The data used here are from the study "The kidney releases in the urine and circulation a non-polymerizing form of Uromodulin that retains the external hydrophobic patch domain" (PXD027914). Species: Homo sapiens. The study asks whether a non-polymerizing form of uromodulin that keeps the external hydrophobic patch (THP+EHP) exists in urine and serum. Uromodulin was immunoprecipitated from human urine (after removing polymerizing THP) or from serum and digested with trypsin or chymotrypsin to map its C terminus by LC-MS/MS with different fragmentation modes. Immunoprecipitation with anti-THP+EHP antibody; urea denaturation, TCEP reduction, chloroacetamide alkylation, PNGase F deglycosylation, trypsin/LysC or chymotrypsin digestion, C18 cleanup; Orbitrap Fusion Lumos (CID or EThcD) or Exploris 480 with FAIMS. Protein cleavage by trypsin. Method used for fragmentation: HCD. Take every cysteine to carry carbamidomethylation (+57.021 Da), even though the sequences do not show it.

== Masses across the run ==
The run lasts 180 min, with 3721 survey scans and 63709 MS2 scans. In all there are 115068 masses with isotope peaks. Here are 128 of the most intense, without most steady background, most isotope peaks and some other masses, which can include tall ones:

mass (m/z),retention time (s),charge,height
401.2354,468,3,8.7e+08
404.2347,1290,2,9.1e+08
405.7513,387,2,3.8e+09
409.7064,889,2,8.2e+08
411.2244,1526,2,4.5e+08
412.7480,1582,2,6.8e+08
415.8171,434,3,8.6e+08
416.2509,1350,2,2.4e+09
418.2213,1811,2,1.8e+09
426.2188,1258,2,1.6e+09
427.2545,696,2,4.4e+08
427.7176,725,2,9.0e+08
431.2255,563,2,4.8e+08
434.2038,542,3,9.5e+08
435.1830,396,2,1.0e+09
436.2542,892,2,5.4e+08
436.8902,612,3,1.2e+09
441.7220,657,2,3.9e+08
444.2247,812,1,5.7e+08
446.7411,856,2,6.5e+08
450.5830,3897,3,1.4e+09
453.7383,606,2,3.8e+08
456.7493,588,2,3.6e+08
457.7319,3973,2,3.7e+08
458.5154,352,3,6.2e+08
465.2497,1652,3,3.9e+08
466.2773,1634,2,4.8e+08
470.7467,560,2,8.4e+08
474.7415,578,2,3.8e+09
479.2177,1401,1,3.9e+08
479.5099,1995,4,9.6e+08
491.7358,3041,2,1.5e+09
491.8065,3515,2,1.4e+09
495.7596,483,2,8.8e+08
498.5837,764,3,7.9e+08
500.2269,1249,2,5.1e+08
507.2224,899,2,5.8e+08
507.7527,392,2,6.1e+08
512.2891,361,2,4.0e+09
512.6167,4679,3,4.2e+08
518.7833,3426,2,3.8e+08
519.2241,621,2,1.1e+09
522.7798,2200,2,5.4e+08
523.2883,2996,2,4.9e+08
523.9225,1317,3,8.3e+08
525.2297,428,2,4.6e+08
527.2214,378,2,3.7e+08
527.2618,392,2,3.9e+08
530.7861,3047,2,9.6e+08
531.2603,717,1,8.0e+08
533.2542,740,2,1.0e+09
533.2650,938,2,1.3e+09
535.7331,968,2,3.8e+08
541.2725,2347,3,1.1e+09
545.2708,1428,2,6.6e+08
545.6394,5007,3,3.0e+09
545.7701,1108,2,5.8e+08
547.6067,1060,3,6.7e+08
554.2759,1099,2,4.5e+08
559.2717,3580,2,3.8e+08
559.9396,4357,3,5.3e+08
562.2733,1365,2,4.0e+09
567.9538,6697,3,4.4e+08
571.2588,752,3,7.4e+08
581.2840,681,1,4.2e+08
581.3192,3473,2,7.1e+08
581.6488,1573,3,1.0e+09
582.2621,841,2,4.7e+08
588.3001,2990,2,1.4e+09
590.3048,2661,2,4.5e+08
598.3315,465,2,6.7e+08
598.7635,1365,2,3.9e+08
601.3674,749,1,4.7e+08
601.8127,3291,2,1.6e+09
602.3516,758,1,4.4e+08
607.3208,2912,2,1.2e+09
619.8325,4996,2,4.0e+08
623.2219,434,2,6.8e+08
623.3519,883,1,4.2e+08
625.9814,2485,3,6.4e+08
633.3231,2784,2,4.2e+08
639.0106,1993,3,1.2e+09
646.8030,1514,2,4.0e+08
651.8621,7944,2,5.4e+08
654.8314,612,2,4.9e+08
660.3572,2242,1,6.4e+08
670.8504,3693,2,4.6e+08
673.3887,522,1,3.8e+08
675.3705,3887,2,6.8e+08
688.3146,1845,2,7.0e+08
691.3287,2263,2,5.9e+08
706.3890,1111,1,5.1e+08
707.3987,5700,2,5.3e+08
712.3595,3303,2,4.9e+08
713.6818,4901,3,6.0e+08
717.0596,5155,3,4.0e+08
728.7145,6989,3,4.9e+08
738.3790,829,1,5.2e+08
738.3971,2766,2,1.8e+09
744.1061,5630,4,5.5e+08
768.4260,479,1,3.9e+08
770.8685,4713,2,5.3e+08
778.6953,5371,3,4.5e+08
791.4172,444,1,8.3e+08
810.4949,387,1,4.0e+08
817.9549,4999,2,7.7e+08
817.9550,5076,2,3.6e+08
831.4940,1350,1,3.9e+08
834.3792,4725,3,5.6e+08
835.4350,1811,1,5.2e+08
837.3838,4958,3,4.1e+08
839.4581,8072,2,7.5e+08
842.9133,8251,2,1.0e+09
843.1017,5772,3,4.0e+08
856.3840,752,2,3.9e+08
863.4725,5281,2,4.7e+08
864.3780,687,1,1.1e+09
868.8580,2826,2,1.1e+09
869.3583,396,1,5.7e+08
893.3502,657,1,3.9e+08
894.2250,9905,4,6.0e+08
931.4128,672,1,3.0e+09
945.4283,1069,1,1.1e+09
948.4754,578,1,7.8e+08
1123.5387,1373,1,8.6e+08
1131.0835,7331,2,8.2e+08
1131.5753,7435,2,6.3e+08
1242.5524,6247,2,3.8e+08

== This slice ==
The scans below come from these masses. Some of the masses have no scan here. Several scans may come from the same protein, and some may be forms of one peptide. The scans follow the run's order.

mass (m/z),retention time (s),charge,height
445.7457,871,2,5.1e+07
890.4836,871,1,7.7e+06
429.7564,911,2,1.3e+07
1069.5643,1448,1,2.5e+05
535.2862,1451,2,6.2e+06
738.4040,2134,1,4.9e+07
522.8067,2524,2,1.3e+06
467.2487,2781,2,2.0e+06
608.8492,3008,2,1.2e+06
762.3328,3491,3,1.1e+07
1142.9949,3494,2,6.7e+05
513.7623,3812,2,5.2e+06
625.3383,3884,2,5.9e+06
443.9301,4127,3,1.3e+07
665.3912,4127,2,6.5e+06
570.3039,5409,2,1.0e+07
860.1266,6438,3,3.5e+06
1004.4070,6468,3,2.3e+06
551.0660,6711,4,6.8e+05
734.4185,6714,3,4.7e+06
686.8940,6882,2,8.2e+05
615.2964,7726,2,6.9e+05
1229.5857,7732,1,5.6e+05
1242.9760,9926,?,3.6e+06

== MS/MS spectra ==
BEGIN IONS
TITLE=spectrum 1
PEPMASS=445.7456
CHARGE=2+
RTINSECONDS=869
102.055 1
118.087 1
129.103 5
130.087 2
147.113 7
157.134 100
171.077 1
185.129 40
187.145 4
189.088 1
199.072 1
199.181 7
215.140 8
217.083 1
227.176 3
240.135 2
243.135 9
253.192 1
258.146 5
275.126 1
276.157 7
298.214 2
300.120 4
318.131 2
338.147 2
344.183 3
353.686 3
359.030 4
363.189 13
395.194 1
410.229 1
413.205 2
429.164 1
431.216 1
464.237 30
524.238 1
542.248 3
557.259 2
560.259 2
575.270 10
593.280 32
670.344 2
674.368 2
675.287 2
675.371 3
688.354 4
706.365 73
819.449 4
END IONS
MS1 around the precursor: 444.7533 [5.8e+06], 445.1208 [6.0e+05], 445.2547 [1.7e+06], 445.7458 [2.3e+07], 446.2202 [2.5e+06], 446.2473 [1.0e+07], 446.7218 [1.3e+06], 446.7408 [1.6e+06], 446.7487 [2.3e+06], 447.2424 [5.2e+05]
Leading candidate: ALLETSEK
Posterior probability: 99%
Peak identities:
y1	147.113
y2	276.157
y3	363.189
y4	464.237
y5	593.280
y6	706.365
y6++	353.686
y7	819.449
y7++	410.229
b2	185.129
b3	298.214
y1-H2O	129.103
y1-NH3	130.087
y2-H2O	258.146
y5-H2O	575.270
y6-H2O	688.354
a2	157.134
TS-H2O internal	171.077
TS internal	189.088
SE-H2O internal	199.072
LL-CO internal	199.181
LE-CO internal	215.140
SE internal	217.083
LL internal	227.176
LE internal	243.135
ETS-H2O internal	300.120
ETS internal	318.131
LET internal	344.183
LETS internal	431.216
imm. E	102.055

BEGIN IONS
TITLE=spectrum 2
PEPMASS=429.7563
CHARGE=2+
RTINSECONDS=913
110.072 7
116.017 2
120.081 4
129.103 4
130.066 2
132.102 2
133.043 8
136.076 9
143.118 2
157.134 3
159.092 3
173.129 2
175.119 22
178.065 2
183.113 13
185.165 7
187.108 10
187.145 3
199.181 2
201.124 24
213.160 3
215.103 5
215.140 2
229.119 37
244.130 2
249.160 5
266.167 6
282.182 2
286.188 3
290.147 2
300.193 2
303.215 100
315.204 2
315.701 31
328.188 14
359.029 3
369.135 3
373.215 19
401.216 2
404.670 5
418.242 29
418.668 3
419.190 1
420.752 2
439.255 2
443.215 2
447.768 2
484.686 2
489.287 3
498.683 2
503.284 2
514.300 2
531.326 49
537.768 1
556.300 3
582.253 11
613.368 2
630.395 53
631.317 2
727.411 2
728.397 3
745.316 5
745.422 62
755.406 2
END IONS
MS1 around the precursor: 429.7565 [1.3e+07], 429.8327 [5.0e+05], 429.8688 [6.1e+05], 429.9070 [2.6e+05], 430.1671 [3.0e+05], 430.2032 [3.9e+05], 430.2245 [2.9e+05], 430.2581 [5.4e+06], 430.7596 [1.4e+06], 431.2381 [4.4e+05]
Leading candidate: LDVLDKR
Posterior probability: 99%
Peak identities:
y1	175.119
y2	303.215
y3	418.242
y4	531.326
y4++	266.167
y5	630.395
y5++	315.701
y6	745.422
y6++	373.215
b2	229.119
b3	328.188
b5	556.300
y2-NH3	286.188
y3-NH3	401.216
y4-NH3	514.300
y5-NH3	613.368
y6-H2O	727.411
y6-NH3	728.397
a2	201.124
a3	300.193
precursor-H2O++	420.752
VL-CO internal	185.165
DV-CO internal	187.108
VL internal	213.160
DV internal	215.103
DK internal	244.130
DVLD internal	443.215

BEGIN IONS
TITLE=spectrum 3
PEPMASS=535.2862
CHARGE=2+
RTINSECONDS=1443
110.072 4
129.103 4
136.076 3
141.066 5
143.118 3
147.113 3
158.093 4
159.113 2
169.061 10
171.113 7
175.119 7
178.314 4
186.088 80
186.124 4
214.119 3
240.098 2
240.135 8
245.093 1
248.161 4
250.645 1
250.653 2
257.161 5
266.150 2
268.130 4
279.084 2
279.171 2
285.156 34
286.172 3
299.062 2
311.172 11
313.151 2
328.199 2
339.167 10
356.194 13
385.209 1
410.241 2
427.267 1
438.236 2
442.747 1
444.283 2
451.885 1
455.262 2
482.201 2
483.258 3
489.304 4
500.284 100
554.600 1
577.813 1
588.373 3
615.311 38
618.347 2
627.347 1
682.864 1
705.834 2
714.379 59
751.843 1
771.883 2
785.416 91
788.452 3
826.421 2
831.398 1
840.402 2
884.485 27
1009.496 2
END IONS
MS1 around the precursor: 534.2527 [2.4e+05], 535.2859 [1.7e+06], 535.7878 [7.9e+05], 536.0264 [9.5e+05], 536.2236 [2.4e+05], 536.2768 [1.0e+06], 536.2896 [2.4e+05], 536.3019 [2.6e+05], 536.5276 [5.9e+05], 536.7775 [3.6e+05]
Leading candidate: ANVAVDPVER
Posterior probability: 99%
Peak identities:
y1	175.119
y4	500.284
y5	615.311
y6	714.379
y7	785.416
y8	884.485
y8++	442.747
b2	186.088
b3	285.156
b4	356.194
b5	455.262
y4-NH3	483.258
b2-NH3	169.061
b3-NH3	268.130
b4-NH3	339.167
b5-NH3	438.236
a2	158.093
a3	257.161
a4	328.199
a5	427.267
VA-CO internal	143.118
VA internal	171.113
NV-CO internal	186.124
NV internal	214.119
VAVD internal	385.209

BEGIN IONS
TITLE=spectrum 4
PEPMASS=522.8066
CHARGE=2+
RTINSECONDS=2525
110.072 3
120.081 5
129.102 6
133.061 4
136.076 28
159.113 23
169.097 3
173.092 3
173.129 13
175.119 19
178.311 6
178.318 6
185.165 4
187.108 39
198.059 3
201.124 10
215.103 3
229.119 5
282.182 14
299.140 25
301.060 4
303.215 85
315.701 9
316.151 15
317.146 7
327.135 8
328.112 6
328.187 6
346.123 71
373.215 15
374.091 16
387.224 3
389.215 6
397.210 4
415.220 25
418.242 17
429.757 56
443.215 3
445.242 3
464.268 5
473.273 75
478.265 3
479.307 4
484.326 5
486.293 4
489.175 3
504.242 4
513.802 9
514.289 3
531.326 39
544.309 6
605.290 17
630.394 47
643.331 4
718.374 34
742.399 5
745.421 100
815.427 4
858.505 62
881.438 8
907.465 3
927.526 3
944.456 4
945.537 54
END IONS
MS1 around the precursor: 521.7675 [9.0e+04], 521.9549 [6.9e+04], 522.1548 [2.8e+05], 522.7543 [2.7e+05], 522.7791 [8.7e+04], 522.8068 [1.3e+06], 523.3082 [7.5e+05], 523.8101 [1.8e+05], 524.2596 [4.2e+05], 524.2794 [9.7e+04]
Compared with scan 2, the neutral mass is about 186.10 Da heavier. Recurring here: scan 2's y1, y2, y3, y4, y5, y5++, y6 and y6++. Moved by the same mass: scan 2's b2 to 415.220 (b4 here), b3 to 514.289 (b5 here), b5 to 742.399 (b7 here).
Leading candidate: VSLDVLDKR
Posterior probability: 99%
Peak identities:
y1	175.119
y2	303.215
y3	418.242
y4	531.326
y5	630.394
y5++	315.701
y6	745.421
y6++	373.215
y7	858.505
y7++	429.757
y8	945.537
y8++	473.273
b2	187.108
b4	415.220
b5	514.289
b7	742.399
y8-H2O	927.526
y8-H2O++	464.268
b2-H2O	169.097
b3-H2O	282.182
b4-H2O	397.210
a2	159.113
a4	387.224
a5	486.293
precursor-H2O++	513.802
SL-CO internal	173.129
SL internal	201.124
DV internal	215.103
LD internal	229.119
SLD internal	316.151
LDV internal	328.187
DVLD internal	443.215

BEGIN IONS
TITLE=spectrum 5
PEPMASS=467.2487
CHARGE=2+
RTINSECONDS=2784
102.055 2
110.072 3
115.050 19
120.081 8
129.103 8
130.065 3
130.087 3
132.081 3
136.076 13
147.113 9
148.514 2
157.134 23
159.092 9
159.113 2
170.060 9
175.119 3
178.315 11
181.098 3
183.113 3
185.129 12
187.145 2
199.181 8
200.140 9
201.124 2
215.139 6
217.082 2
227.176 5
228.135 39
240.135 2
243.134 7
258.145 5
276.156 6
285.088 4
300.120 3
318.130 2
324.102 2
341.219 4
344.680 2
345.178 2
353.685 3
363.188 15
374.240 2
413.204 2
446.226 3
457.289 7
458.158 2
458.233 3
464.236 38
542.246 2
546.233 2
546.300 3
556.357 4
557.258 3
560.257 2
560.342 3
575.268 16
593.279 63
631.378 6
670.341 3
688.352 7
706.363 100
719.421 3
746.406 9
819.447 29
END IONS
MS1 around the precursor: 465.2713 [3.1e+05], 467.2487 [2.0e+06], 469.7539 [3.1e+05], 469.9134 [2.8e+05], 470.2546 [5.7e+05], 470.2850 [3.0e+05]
Compared with scan 1, the neutral mass is about 43.01 Da heavier. Recurring here: that scan's y1, y2, y3, y4, y5, y6, y6++ and y7. Moved by the same mass: that scan's b2 to 228.135, b3 to 341.219.
Leading candidate: [Carbamyl]-ALLETSEK
Posterior probability: 85%
Not ruled out: none of these (15%)
Peak identities:
y1	147.113
y2	276.156
y3	363.188
y4	464.236
y5	593.279
y6	706.363
y6++	353.685
y7	819.447
b1	115.050
b2	228.135
b3	341.219
y1-H2O	129.103
y1-NH3	130.087
y2-H2O	258.145
y3-H2O	345.178
y4-H2O	446.226
y5-H2O	575.268
y6-H2O	688.352
y6-H2O++	344.680
a2	200.140
LL-CO internal	199.181
LE-CO internal	215.139
SE internal	217.082
LL internal	227.176
LE internal	243.134
ETS-H2O internal	300.120
ETS internal	318.130
imm. E	102.055

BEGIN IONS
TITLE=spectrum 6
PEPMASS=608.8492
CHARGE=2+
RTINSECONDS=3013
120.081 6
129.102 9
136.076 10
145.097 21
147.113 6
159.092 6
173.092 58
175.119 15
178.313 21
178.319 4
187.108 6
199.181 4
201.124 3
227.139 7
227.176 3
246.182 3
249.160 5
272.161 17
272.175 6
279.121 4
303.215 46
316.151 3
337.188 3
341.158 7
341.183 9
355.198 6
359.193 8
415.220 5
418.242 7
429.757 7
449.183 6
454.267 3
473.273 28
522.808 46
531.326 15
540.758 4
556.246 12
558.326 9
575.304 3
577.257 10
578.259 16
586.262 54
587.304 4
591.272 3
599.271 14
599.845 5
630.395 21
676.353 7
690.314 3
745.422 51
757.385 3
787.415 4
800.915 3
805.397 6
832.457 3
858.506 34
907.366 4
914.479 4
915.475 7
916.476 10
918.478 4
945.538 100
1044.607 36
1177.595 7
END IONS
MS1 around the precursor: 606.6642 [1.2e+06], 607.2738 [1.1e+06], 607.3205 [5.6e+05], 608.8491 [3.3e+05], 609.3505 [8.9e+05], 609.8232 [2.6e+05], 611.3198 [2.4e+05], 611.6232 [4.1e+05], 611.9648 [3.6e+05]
Relative to scan 4, the neutral mass is about 172.09 Da heavier. Recurring here: scan 4's y3, y4, y5, y6, y7, y7++, y8 and y8++. Shifted by that mass: that scan's b2 to 359.193 (b4 here), b4 to 587.304 (b6 here), b7 to 914.479 (b9 here).
Leading candidate: TAVSLDVLDKR
Posterior probability: 99%
Peak identities:
y1	175.119
y2	303.215
y3	418.242
y4	531.326
y5	630.395
y6	745.422
y7	858.506
y7++	429.757
y8	945.538
y8++	473.273
y9	1044.607
y9++	522.808
y10++	558.326
b2	173.092
b3	272.161
b4	359.193
b6	587.304
b9	914.479
b4-H2O	341.183
b5-H2O	454.267
a2	145.097
precursor-H2O++	599.845
VS internal	187.108
SL internal	201.124
SLD internal	316.151
VSLD internal	415.220

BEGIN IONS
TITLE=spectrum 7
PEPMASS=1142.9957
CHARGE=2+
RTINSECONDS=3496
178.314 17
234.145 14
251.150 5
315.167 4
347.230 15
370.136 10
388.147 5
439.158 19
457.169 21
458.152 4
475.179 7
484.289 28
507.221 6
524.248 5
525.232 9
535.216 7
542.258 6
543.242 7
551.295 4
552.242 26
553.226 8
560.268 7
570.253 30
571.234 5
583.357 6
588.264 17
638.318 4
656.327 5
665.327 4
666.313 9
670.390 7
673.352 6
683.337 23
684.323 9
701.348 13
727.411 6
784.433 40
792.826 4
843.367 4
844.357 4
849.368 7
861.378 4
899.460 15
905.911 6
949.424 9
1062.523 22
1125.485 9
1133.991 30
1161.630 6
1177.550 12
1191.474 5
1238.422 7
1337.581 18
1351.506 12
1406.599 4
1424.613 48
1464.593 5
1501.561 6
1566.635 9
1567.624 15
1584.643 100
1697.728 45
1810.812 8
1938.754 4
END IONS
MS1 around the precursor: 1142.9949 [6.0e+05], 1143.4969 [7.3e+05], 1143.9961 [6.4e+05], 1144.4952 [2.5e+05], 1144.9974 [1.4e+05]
Leading candidate: EGSNSLICSCDYDGGSVHISK
Posterior probability: 99%
Peak identities:
y2	234.145
y3	347.230
y4	484.289
y5	583.357
y6	670.390
y7	727.411
y8	784.433
y9	899.460
y10	1062.523
y11	1177.550
y12	1337.581
y13	1424.613
y14	1584.643
y14++	792.826
y15	1697.728
y15++	849.368
y16	1810.812
y16++	905.911
y17++	949.424
b4	388.147
b5	475.179
b6	588.264
b7	701.348
b8	861.378
b13	1501.561
b18	1938.754
y13-H2O	1406.599
y14-H2O	1566.635
y14-NH3	1567.624
b4-H2O	370.136
b5-H2O	457.169
b5-NH3	458.152
b6-H2O	570.253
b6-NH3	571.234
b7-H2O	683.337
b7-NH3	684.323
b8-H2O	843.367
b8-NH3	844.357
a6	560.268
a7	673.352
precursor-H2O++	1133.991
HI internal	251.150
NSL internal	315.167

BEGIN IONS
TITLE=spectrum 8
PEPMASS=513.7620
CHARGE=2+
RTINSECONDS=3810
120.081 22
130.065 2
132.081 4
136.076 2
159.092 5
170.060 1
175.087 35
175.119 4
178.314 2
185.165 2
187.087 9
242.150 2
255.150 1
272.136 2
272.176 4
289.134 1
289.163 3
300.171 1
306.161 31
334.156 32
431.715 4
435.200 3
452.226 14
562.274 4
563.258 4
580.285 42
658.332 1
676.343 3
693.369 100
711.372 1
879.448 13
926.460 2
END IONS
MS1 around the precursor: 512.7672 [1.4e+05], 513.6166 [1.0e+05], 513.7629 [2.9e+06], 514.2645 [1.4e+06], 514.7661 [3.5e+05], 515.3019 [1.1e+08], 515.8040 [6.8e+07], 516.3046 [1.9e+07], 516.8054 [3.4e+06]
Leading candidate: FWIQYNR
Posterior probability: 99%
Peak identities:
y1	175.119
y2	289.163
y3	452.226
y4	580.285
y5	693.369
y6	879.448
b2	334.156
y2-NH3	272.136
y3-NH3	435.200
y4-H2O	562.274
y4-NH3	563.258
y5-NH3	676.343
y6-NH3++	431.715
a2	306.161
IQ internal	242.150
WI-CO internal	272.176
WI internal	300.171
imm. F	120.081
imm. Y	136.076
imm. W	159.092

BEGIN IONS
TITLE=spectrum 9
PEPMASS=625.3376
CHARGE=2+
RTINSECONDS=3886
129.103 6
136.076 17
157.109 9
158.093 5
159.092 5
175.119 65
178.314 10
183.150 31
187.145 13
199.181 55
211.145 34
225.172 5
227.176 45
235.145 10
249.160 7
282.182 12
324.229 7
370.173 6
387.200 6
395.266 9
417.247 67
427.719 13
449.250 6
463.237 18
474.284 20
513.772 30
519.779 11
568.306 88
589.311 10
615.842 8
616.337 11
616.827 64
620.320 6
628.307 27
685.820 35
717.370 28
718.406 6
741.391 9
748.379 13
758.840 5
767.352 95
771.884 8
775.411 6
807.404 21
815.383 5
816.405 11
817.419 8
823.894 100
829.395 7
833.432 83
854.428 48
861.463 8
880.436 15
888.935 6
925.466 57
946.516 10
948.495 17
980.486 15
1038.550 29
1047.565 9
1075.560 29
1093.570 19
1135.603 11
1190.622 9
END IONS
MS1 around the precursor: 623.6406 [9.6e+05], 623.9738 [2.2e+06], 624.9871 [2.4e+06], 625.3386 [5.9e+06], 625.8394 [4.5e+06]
Leading candidate: RIYWVDLER
Posterior probability: 99%
Peak identities:
y1	175.119
y3	417.247
y6	817.419
y7	980.486
y8	1093.570
b5	718.406
b6	833.432
b7	946.516
b8	1075.560
y1-H2O	157.109
y1-NH3	158.093
b6-NH3	816.405
a8	1047.565
precursor-H2O++	616.337
precursor-NH3++	616.827
IYW internal	463.237
imm. Y	136.076
imm. W	159.092

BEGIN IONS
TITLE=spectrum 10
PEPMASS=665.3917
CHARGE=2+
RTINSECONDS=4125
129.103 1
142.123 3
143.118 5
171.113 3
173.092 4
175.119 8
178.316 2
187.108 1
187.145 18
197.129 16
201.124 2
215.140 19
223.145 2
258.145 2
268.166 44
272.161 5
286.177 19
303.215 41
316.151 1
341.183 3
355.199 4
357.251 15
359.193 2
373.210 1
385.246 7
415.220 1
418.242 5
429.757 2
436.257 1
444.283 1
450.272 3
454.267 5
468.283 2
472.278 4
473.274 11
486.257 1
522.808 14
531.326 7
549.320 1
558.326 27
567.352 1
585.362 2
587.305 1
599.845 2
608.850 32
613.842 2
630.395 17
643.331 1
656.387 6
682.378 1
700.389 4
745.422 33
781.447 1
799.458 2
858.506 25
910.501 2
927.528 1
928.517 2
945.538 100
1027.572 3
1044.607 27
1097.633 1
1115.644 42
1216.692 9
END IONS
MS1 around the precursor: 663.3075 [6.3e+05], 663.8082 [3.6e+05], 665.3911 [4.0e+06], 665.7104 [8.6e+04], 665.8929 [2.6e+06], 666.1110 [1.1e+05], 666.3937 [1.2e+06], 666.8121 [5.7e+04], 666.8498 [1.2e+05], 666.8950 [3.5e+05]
Compared with scan 6, the neutral mass is about 113.09 Da heavier. Recurring here: that scan's y6, y7, y7++, y8, y8++, y9, y9++ and y10++. Moved by the same mass: that scan's b2 to 286.177 (b3 here), b3 to 385.246 (b4 here), b4 to 472.278 (b5 here), b6 to 700.389 (b7 here), b9 to 1027.572 (b10 here).
Leading candidate: ITAVSLDVLDKR
Posterior probability: 99%
Peak identities:
y1	175.119
y2	303.215
y3	418.242
y4	531.326
y5	630.395
y6	745.422
y7	858.506
y7++	429.757
y8	945.538
y8++	473.274
y9	1044.607
y9++	522.808
y10	1115.644
y10++	558.326
y11	1216.692
y11++	608.850
b2	215.140
b3	286.177
b4	385.246
b5	472.278
b6	585.362
b7	700.389
b8	799.458
b10	1027.572
y8-H2O	927.528
y8-NH3	928.517
y10-H2O	1097.633
y10-H2O++	549.320
y11-H2O++	599.845
b2-H2O	197.129
b3-H2O	268.166
b5-H2O	454.267
b6-H2O	567.352
b7-H2O	682.378
b8-H2O	781.447
a2	187.145
a4	357.251
a5	444.283
precursor-H2O++	656.387
AV-CO internal	143.118
AV internal	171.113
TA internal	173.092
VS internal	187.108
SL internal	201.124
AVS internal	258.145
TAV internal	272.161
SLD internal	316.151
TAVS internal	359.193
VSLD internal	415.220

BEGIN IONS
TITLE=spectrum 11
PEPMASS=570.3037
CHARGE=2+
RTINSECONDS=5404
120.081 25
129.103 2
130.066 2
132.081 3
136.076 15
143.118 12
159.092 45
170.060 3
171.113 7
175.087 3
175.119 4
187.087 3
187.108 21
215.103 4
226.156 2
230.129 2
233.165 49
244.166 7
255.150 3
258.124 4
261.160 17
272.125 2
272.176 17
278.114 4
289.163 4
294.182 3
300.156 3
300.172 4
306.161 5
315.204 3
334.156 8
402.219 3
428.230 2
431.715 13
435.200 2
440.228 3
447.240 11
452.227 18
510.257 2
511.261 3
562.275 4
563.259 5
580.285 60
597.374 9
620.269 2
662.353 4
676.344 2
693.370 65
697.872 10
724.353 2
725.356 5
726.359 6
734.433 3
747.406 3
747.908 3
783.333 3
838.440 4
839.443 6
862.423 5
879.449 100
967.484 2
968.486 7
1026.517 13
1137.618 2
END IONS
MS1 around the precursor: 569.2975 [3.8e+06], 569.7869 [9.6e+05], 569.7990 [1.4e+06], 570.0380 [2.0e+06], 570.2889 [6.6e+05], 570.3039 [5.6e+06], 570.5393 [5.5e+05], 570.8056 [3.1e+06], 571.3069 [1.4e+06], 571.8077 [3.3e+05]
Against scan 8, this peptide measures about 113.08 Da heavier. Shared peaks include scan 8's y1, y2, y3, y4, y5 and y6. Shifted by that mass: that scan's b2 to 447.240 (b3 here).
Leading candidate: LFWIQYNR
Posterior probability: 99%
Peak identities:
y1	175.119
y2	289.163
y3	452.227
y4	580.285
y5	693.370
y6	879.449
y6++	440.228
y7	1026.517
b2	261.160
b3	447.240
y3-NH3	435.200
y4-H2O	562.275
y4-NH3	563.259
y5-NH3	676.344
y6-NH3	862.423
y6-NH3++	431.715
a2	233.165
WI-CO internal	272.176
YN internal	278.114
WI internal	300.172
FW-CO internal	306.161
FW internal	334.156
WIQ internal	428.230
imm. F	120.081
imm. Y	136.076
imm. W	159.092

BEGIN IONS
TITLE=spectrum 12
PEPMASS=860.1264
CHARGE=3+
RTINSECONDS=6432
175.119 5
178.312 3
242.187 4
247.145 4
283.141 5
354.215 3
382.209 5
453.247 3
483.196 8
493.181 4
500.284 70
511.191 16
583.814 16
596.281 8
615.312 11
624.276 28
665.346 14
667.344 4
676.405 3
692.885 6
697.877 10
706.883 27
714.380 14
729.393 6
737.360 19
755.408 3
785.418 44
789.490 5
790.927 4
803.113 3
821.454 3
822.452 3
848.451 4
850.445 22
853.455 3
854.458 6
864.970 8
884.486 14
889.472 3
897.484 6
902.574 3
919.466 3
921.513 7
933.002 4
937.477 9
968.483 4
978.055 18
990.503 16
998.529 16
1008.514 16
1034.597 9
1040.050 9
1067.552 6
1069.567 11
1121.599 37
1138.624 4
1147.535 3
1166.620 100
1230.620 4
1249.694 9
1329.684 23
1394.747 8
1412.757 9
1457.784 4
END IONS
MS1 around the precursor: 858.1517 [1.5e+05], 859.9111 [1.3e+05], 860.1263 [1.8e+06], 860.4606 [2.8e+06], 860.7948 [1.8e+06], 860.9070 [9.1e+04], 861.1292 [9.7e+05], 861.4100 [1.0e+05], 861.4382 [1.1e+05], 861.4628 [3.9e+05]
Relative to scan 3, this peptide measures about 1508.80 Da heavier. Recurring here: scan 3's y1, y4, y5, y6, y7 and y8.
Leading candidate: GN[Deamidated]NSHILLSALKYPANVAVDPVER
Posterior probability: 55%
Not ruled out: GNN[Deamidated]SHILLSALKYPANVAVDPVER (40%)
These differ only in where the modification sits.
Peak identities, assuming the first:
y1	175.119
y4	500.284
y5	615.312
y6	714.380
y7	785.418
y8	884.486
y9	998.529
y10	1069.567
y11	1166.620
y11++	583.814
y12	1329.684
y12++	665.346
y13	1457.784
y13++	729.393
y15++	821.454
y16++	864.970
y17++	921.513
y18++	978.055
y19++	1034.597
b5	511.191
b6	624.276
b7	737.360
b8	850.445
b9	937.477
b10	1008.514
b11	1121.599
b12	1249.694
b13	1412.757
b13++	706.883
b14++	755.408
b15++	790.927
b17++	897.484
b18++	933.002
b20++	1040.050
b5-H2O	493.181
b9-H2O	919.466
b10-H2O	990.503
b13-H2O	1394.747
b13-H2O++	697.877
a5	483.196
a6	596.281
a8	822.452
precursor-NH3+++	854.458
LK internal	242.187
PAN internal	283.141
PANV internal	382.209
PANVA internal	453.247

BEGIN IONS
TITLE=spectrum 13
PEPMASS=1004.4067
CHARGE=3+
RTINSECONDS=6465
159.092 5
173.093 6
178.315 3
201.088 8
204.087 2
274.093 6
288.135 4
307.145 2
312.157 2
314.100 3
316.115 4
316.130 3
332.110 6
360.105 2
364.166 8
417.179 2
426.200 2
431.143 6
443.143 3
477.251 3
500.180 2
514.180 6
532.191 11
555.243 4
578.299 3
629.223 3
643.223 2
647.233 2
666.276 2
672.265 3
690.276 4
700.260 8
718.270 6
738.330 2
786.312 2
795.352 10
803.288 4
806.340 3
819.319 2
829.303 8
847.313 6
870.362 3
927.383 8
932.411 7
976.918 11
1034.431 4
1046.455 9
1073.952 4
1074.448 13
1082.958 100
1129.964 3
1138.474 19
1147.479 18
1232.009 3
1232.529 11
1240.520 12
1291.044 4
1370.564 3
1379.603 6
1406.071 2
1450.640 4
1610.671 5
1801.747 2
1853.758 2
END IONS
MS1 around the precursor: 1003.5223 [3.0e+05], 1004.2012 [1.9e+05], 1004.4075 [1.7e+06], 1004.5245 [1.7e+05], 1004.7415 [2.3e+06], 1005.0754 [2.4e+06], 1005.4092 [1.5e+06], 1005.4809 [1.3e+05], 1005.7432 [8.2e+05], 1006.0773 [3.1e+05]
Leading candidate: AEDDTWEPDVNECAFWNHGCTLGCK
Posterior probability: 99%
Peak identities:
y2	307.145
y3	364.166
y4	477.251
y5	578.299
y6	738.330
y7	795.352
y8	932.411
y9	1046.455
y10	1232.529
y11	1379.603
y12	1450.640
y13	1610.671
y14++	870.362
y15	1853.758
y15++	927.383
y16++	976.918
y17++	1034.431
y18++	1082.958
y19++	1147.479
y20++	1240.520
y21++	1291.044
y23++	1406.071
b2	201.088
b3	316.115
b4	431.143
b5	532.191
b6	718.270
b7	847.313
y18-H2O++	1073.952
y18-NH3++	1074.448
y19-H2O++	1138.474
y20-NH3++	1232.009
b5-H2O	514.180
b6-H2O	700.260
b7-H2O	829.303
a2	173.093
a6	690.276
a7	819.319
TW internal	288.135
PDV internal	312.157
DDT-H2O internal	314.100
WE internal	316.130
DDT internal	332.110
EDD internal	360.105
TWE internal	417.179
PDVN internal	426.200
PDVNE internal	555.243
imm. W	159.092

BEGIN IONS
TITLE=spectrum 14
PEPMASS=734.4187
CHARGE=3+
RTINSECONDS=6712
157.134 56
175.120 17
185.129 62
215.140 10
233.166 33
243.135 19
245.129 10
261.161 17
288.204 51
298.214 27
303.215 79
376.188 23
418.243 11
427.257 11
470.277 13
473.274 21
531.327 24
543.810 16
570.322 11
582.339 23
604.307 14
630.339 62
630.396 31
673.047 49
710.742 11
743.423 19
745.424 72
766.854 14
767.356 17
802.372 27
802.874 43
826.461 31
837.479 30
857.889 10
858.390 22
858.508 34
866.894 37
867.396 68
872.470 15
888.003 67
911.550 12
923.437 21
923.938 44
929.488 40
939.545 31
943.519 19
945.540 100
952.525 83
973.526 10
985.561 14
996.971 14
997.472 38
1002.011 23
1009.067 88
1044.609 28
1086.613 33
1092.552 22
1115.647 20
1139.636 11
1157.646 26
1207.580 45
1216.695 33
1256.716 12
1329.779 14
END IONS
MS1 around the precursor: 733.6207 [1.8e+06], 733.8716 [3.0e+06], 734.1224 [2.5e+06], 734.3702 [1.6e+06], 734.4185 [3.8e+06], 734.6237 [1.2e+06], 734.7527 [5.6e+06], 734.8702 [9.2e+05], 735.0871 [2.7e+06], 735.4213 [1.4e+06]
Against scan 10, the neutral mass is about 871.47 Da heavier. Shared peaks include scan 10's y5, y6, y7, y8, y8++, y9, y10 and y11. Shifted by that mass: scan 10's b2 to 1086.613 (b10 here), b3 to 1157.646 (b11 here), b4 to 1256.716 (b12 here).
Leading candidate: ALLETSEKITAVSLDVLDKR
Posterior probability: 99%
Peak identities:
y1	175.120
y2	303.215
y3	418.243
y4	531.327
y5	630.396
y6	745.424
y7	858.508
y8	945.540
y8++	473.274
y9	1044.609
y10	1115.647
y11	1216.695
y12	1329.779
y15++	837.479
y16++	888.003
y17++	952.525
y18++	1009.067
y18+++	673.047
y19+++	710.742
b2	185.129
b3	298.214
b4	427.257
b8	872.470
b9	985.561
b10	1086.613
b10++	543.810
b11	1157.646
b12	1256.716
y17-H2O++	943.519
b11-H2O	1139.636
b11-H2O++	570.322
a2	157.134
IT internal	215.140
LE internal	243.135
Probably mixed in: GTRPGIPFLFLEASDRDEPGTANSDLR, charge 4, m/z 733.62; its peaks: y2 288.204, b6 582.339, y5 604.307, b8 826.461, b9 939.545

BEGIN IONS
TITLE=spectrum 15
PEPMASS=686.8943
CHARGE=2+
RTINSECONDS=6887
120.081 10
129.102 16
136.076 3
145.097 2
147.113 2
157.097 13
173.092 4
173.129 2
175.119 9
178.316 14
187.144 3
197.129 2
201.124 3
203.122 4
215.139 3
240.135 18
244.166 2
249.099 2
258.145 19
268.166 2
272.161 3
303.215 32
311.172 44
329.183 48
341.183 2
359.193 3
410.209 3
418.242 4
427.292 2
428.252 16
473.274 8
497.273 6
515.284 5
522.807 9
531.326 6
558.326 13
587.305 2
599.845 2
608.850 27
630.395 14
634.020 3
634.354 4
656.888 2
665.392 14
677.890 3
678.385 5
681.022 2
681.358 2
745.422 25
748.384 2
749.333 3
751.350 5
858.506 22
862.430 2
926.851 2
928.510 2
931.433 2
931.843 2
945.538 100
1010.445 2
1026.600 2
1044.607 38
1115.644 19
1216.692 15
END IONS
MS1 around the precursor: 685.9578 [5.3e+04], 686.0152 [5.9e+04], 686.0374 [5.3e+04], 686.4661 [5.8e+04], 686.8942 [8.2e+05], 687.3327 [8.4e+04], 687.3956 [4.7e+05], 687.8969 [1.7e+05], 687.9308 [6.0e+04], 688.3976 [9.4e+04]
Relative to scan 10, this peptide measures about 43.01 Da heavier. Recurring here: scan 10's y8, y8++, y9, y9++, y10, y10++, y11 and y11++. Shifted by that mass: scan 10's b2 to 258.145, b3 to 329.183, b4 to 428.252, b5 to 515.284.
Leading candidate: [Carbamyl]-ITAVSLDVLDKR
Posterior probability: 90%
Peak identities:
y1	175.119
y2	303.215
y3	418.242
y4	531.326
y5	630.395
y6	745.422
y7	858.506
y8	945.538
y8++	473.274
y9	1044.607
y9++	522.807
y10	1115.644
y10++	558.326
y11	1216.692
y11++	608.850
b1	157.097
b2	258.145
b3	329.183
b4	428.252
b5	515.284
b11++	599.845
y8-NH3	928.510
y9-H2O	1026.600
b2-H2O	240.135
b3-H2O	311.172
b5-H2O	497.273
a1	129.102
precursor-H2O++	677.890
precursor-NH3++	678.385
TA-CO internal	145.097
TA internal	173.092
SL-CO internal	173.129
SL internal	201.124
TAV internal	272.161
TAVS internal	359.193

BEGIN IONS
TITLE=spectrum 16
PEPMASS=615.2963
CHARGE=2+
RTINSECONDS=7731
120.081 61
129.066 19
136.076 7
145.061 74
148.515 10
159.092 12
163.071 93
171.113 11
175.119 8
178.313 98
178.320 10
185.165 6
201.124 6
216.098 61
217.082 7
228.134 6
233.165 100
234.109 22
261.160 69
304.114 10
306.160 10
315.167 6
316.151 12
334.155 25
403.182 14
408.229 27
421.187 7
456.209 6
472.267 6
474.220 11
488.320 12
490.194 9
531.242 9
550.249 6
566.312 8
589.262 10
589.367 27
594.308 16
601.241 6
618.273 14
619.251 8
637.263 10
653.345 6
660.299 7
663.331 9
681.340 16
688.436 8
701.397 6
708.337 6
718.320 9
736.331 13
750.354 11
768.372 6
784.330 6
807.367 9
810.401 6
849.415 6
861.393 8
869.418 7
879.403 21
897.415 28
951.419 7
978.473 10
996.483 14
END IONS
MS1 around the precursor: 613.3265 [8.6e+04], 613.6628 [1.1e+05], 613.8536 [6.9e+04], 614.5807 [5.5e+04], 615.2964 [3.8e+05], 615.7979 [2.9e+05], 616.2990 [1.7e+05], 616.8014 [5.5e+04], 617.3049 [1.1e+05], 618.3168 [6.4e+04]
Leading candidate: FIFWSSEVAGS
Posterior probability: 99%
Peak identities:
y2	163.071
y3	234.109
b2	261.160
b3	408.229
b4	594.308
b5	681.340
b6	768.372
b7	897.415
b8	996.483
y2-H2O	145.061
y3-H2O	216.098
y4-H2O	315.167
y6-H2O	531.242
y7-H2O	618.273
y9-H2O	951.419
b5-H2O	663.331
b6-H2O	750.354
b7-H2O	879.403
b8-H2O	978.473
a2	233.165
a4	566.312
a5	653.345
a7	869.418
AG internal	129.066
VA internal	171.113
SE internal	217.082
VAG internal	228.134
SSE internal	304.114
FW-CO internal	306.160
SEV internal	316.151
FW internal	334.155
SSEV internal	403.182
FWS internal	421.187
WSSE internal	490.194
imm. F	120.081
imm. W	159.092

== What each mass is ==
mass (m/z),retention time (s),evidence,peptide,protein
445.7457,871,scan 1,ALLETSEK,EGF
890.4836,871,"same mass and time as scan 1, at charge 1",ALLETSEK,EGF
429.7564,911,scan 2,LDVLDKR,EGF
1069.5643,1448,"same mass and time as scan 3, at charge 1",ANVAVDPVER,EGF
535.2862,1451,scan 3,ANVAVDPVER,EGF
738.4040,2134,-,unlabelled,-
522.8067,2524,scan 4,VSLDVLDKR,EGF
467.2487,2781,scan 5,[Carbamyl]-ALLETSEK,EGF
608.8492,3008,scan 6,TAVSLDVLDKR,EGF
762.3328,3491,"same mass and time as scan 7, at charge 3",EGSNSLICSCDYDGGSVHISK,EGF
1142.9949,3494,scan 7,EGSNSLICSCDYDGGSVHISK,EGF
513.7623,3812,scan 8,FWIQYNR,EGF
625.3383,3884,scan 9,RIYWVDLER,EGF
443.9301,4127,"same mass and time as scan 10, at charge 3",ITAVSLDVLDKR,EGF
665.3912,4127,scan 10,ITAVSLDVLDKR,EGF
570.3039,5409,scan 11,LFWIQYNR,EGF
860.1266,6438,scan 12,GN[Deamidated]NSHILLSALKYPANVAVDPVER (site uncertain),EGF
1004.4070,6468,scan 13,AEDDTWEPDVNECAFWNHGCTLGCK,a variant or close relative of EGF
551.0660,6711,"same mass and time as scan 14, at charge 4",ALLETSEKITAVSLDVLDKR,EGF
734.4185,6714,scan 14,ALLETSEKITAVSLDVLDKR,EGF
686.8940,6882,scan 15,[Carbamyl]-ITAVSLDVLDKR,EGF
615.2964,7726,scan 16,FIFWSSEVAGS,EGF
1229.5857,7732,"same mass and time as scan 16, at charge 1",FIFWSSEVAGS,EGF
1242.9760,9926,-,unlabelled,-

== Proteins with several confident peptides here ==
- Scans 1, 2, 3, 4, 5, 6, 7, 8, 9, 10, 11, 12, 13, 14, 15 and 16: 14 peptides of Pro-epidermal growth factor (EGF, P01133) or of its close relatives.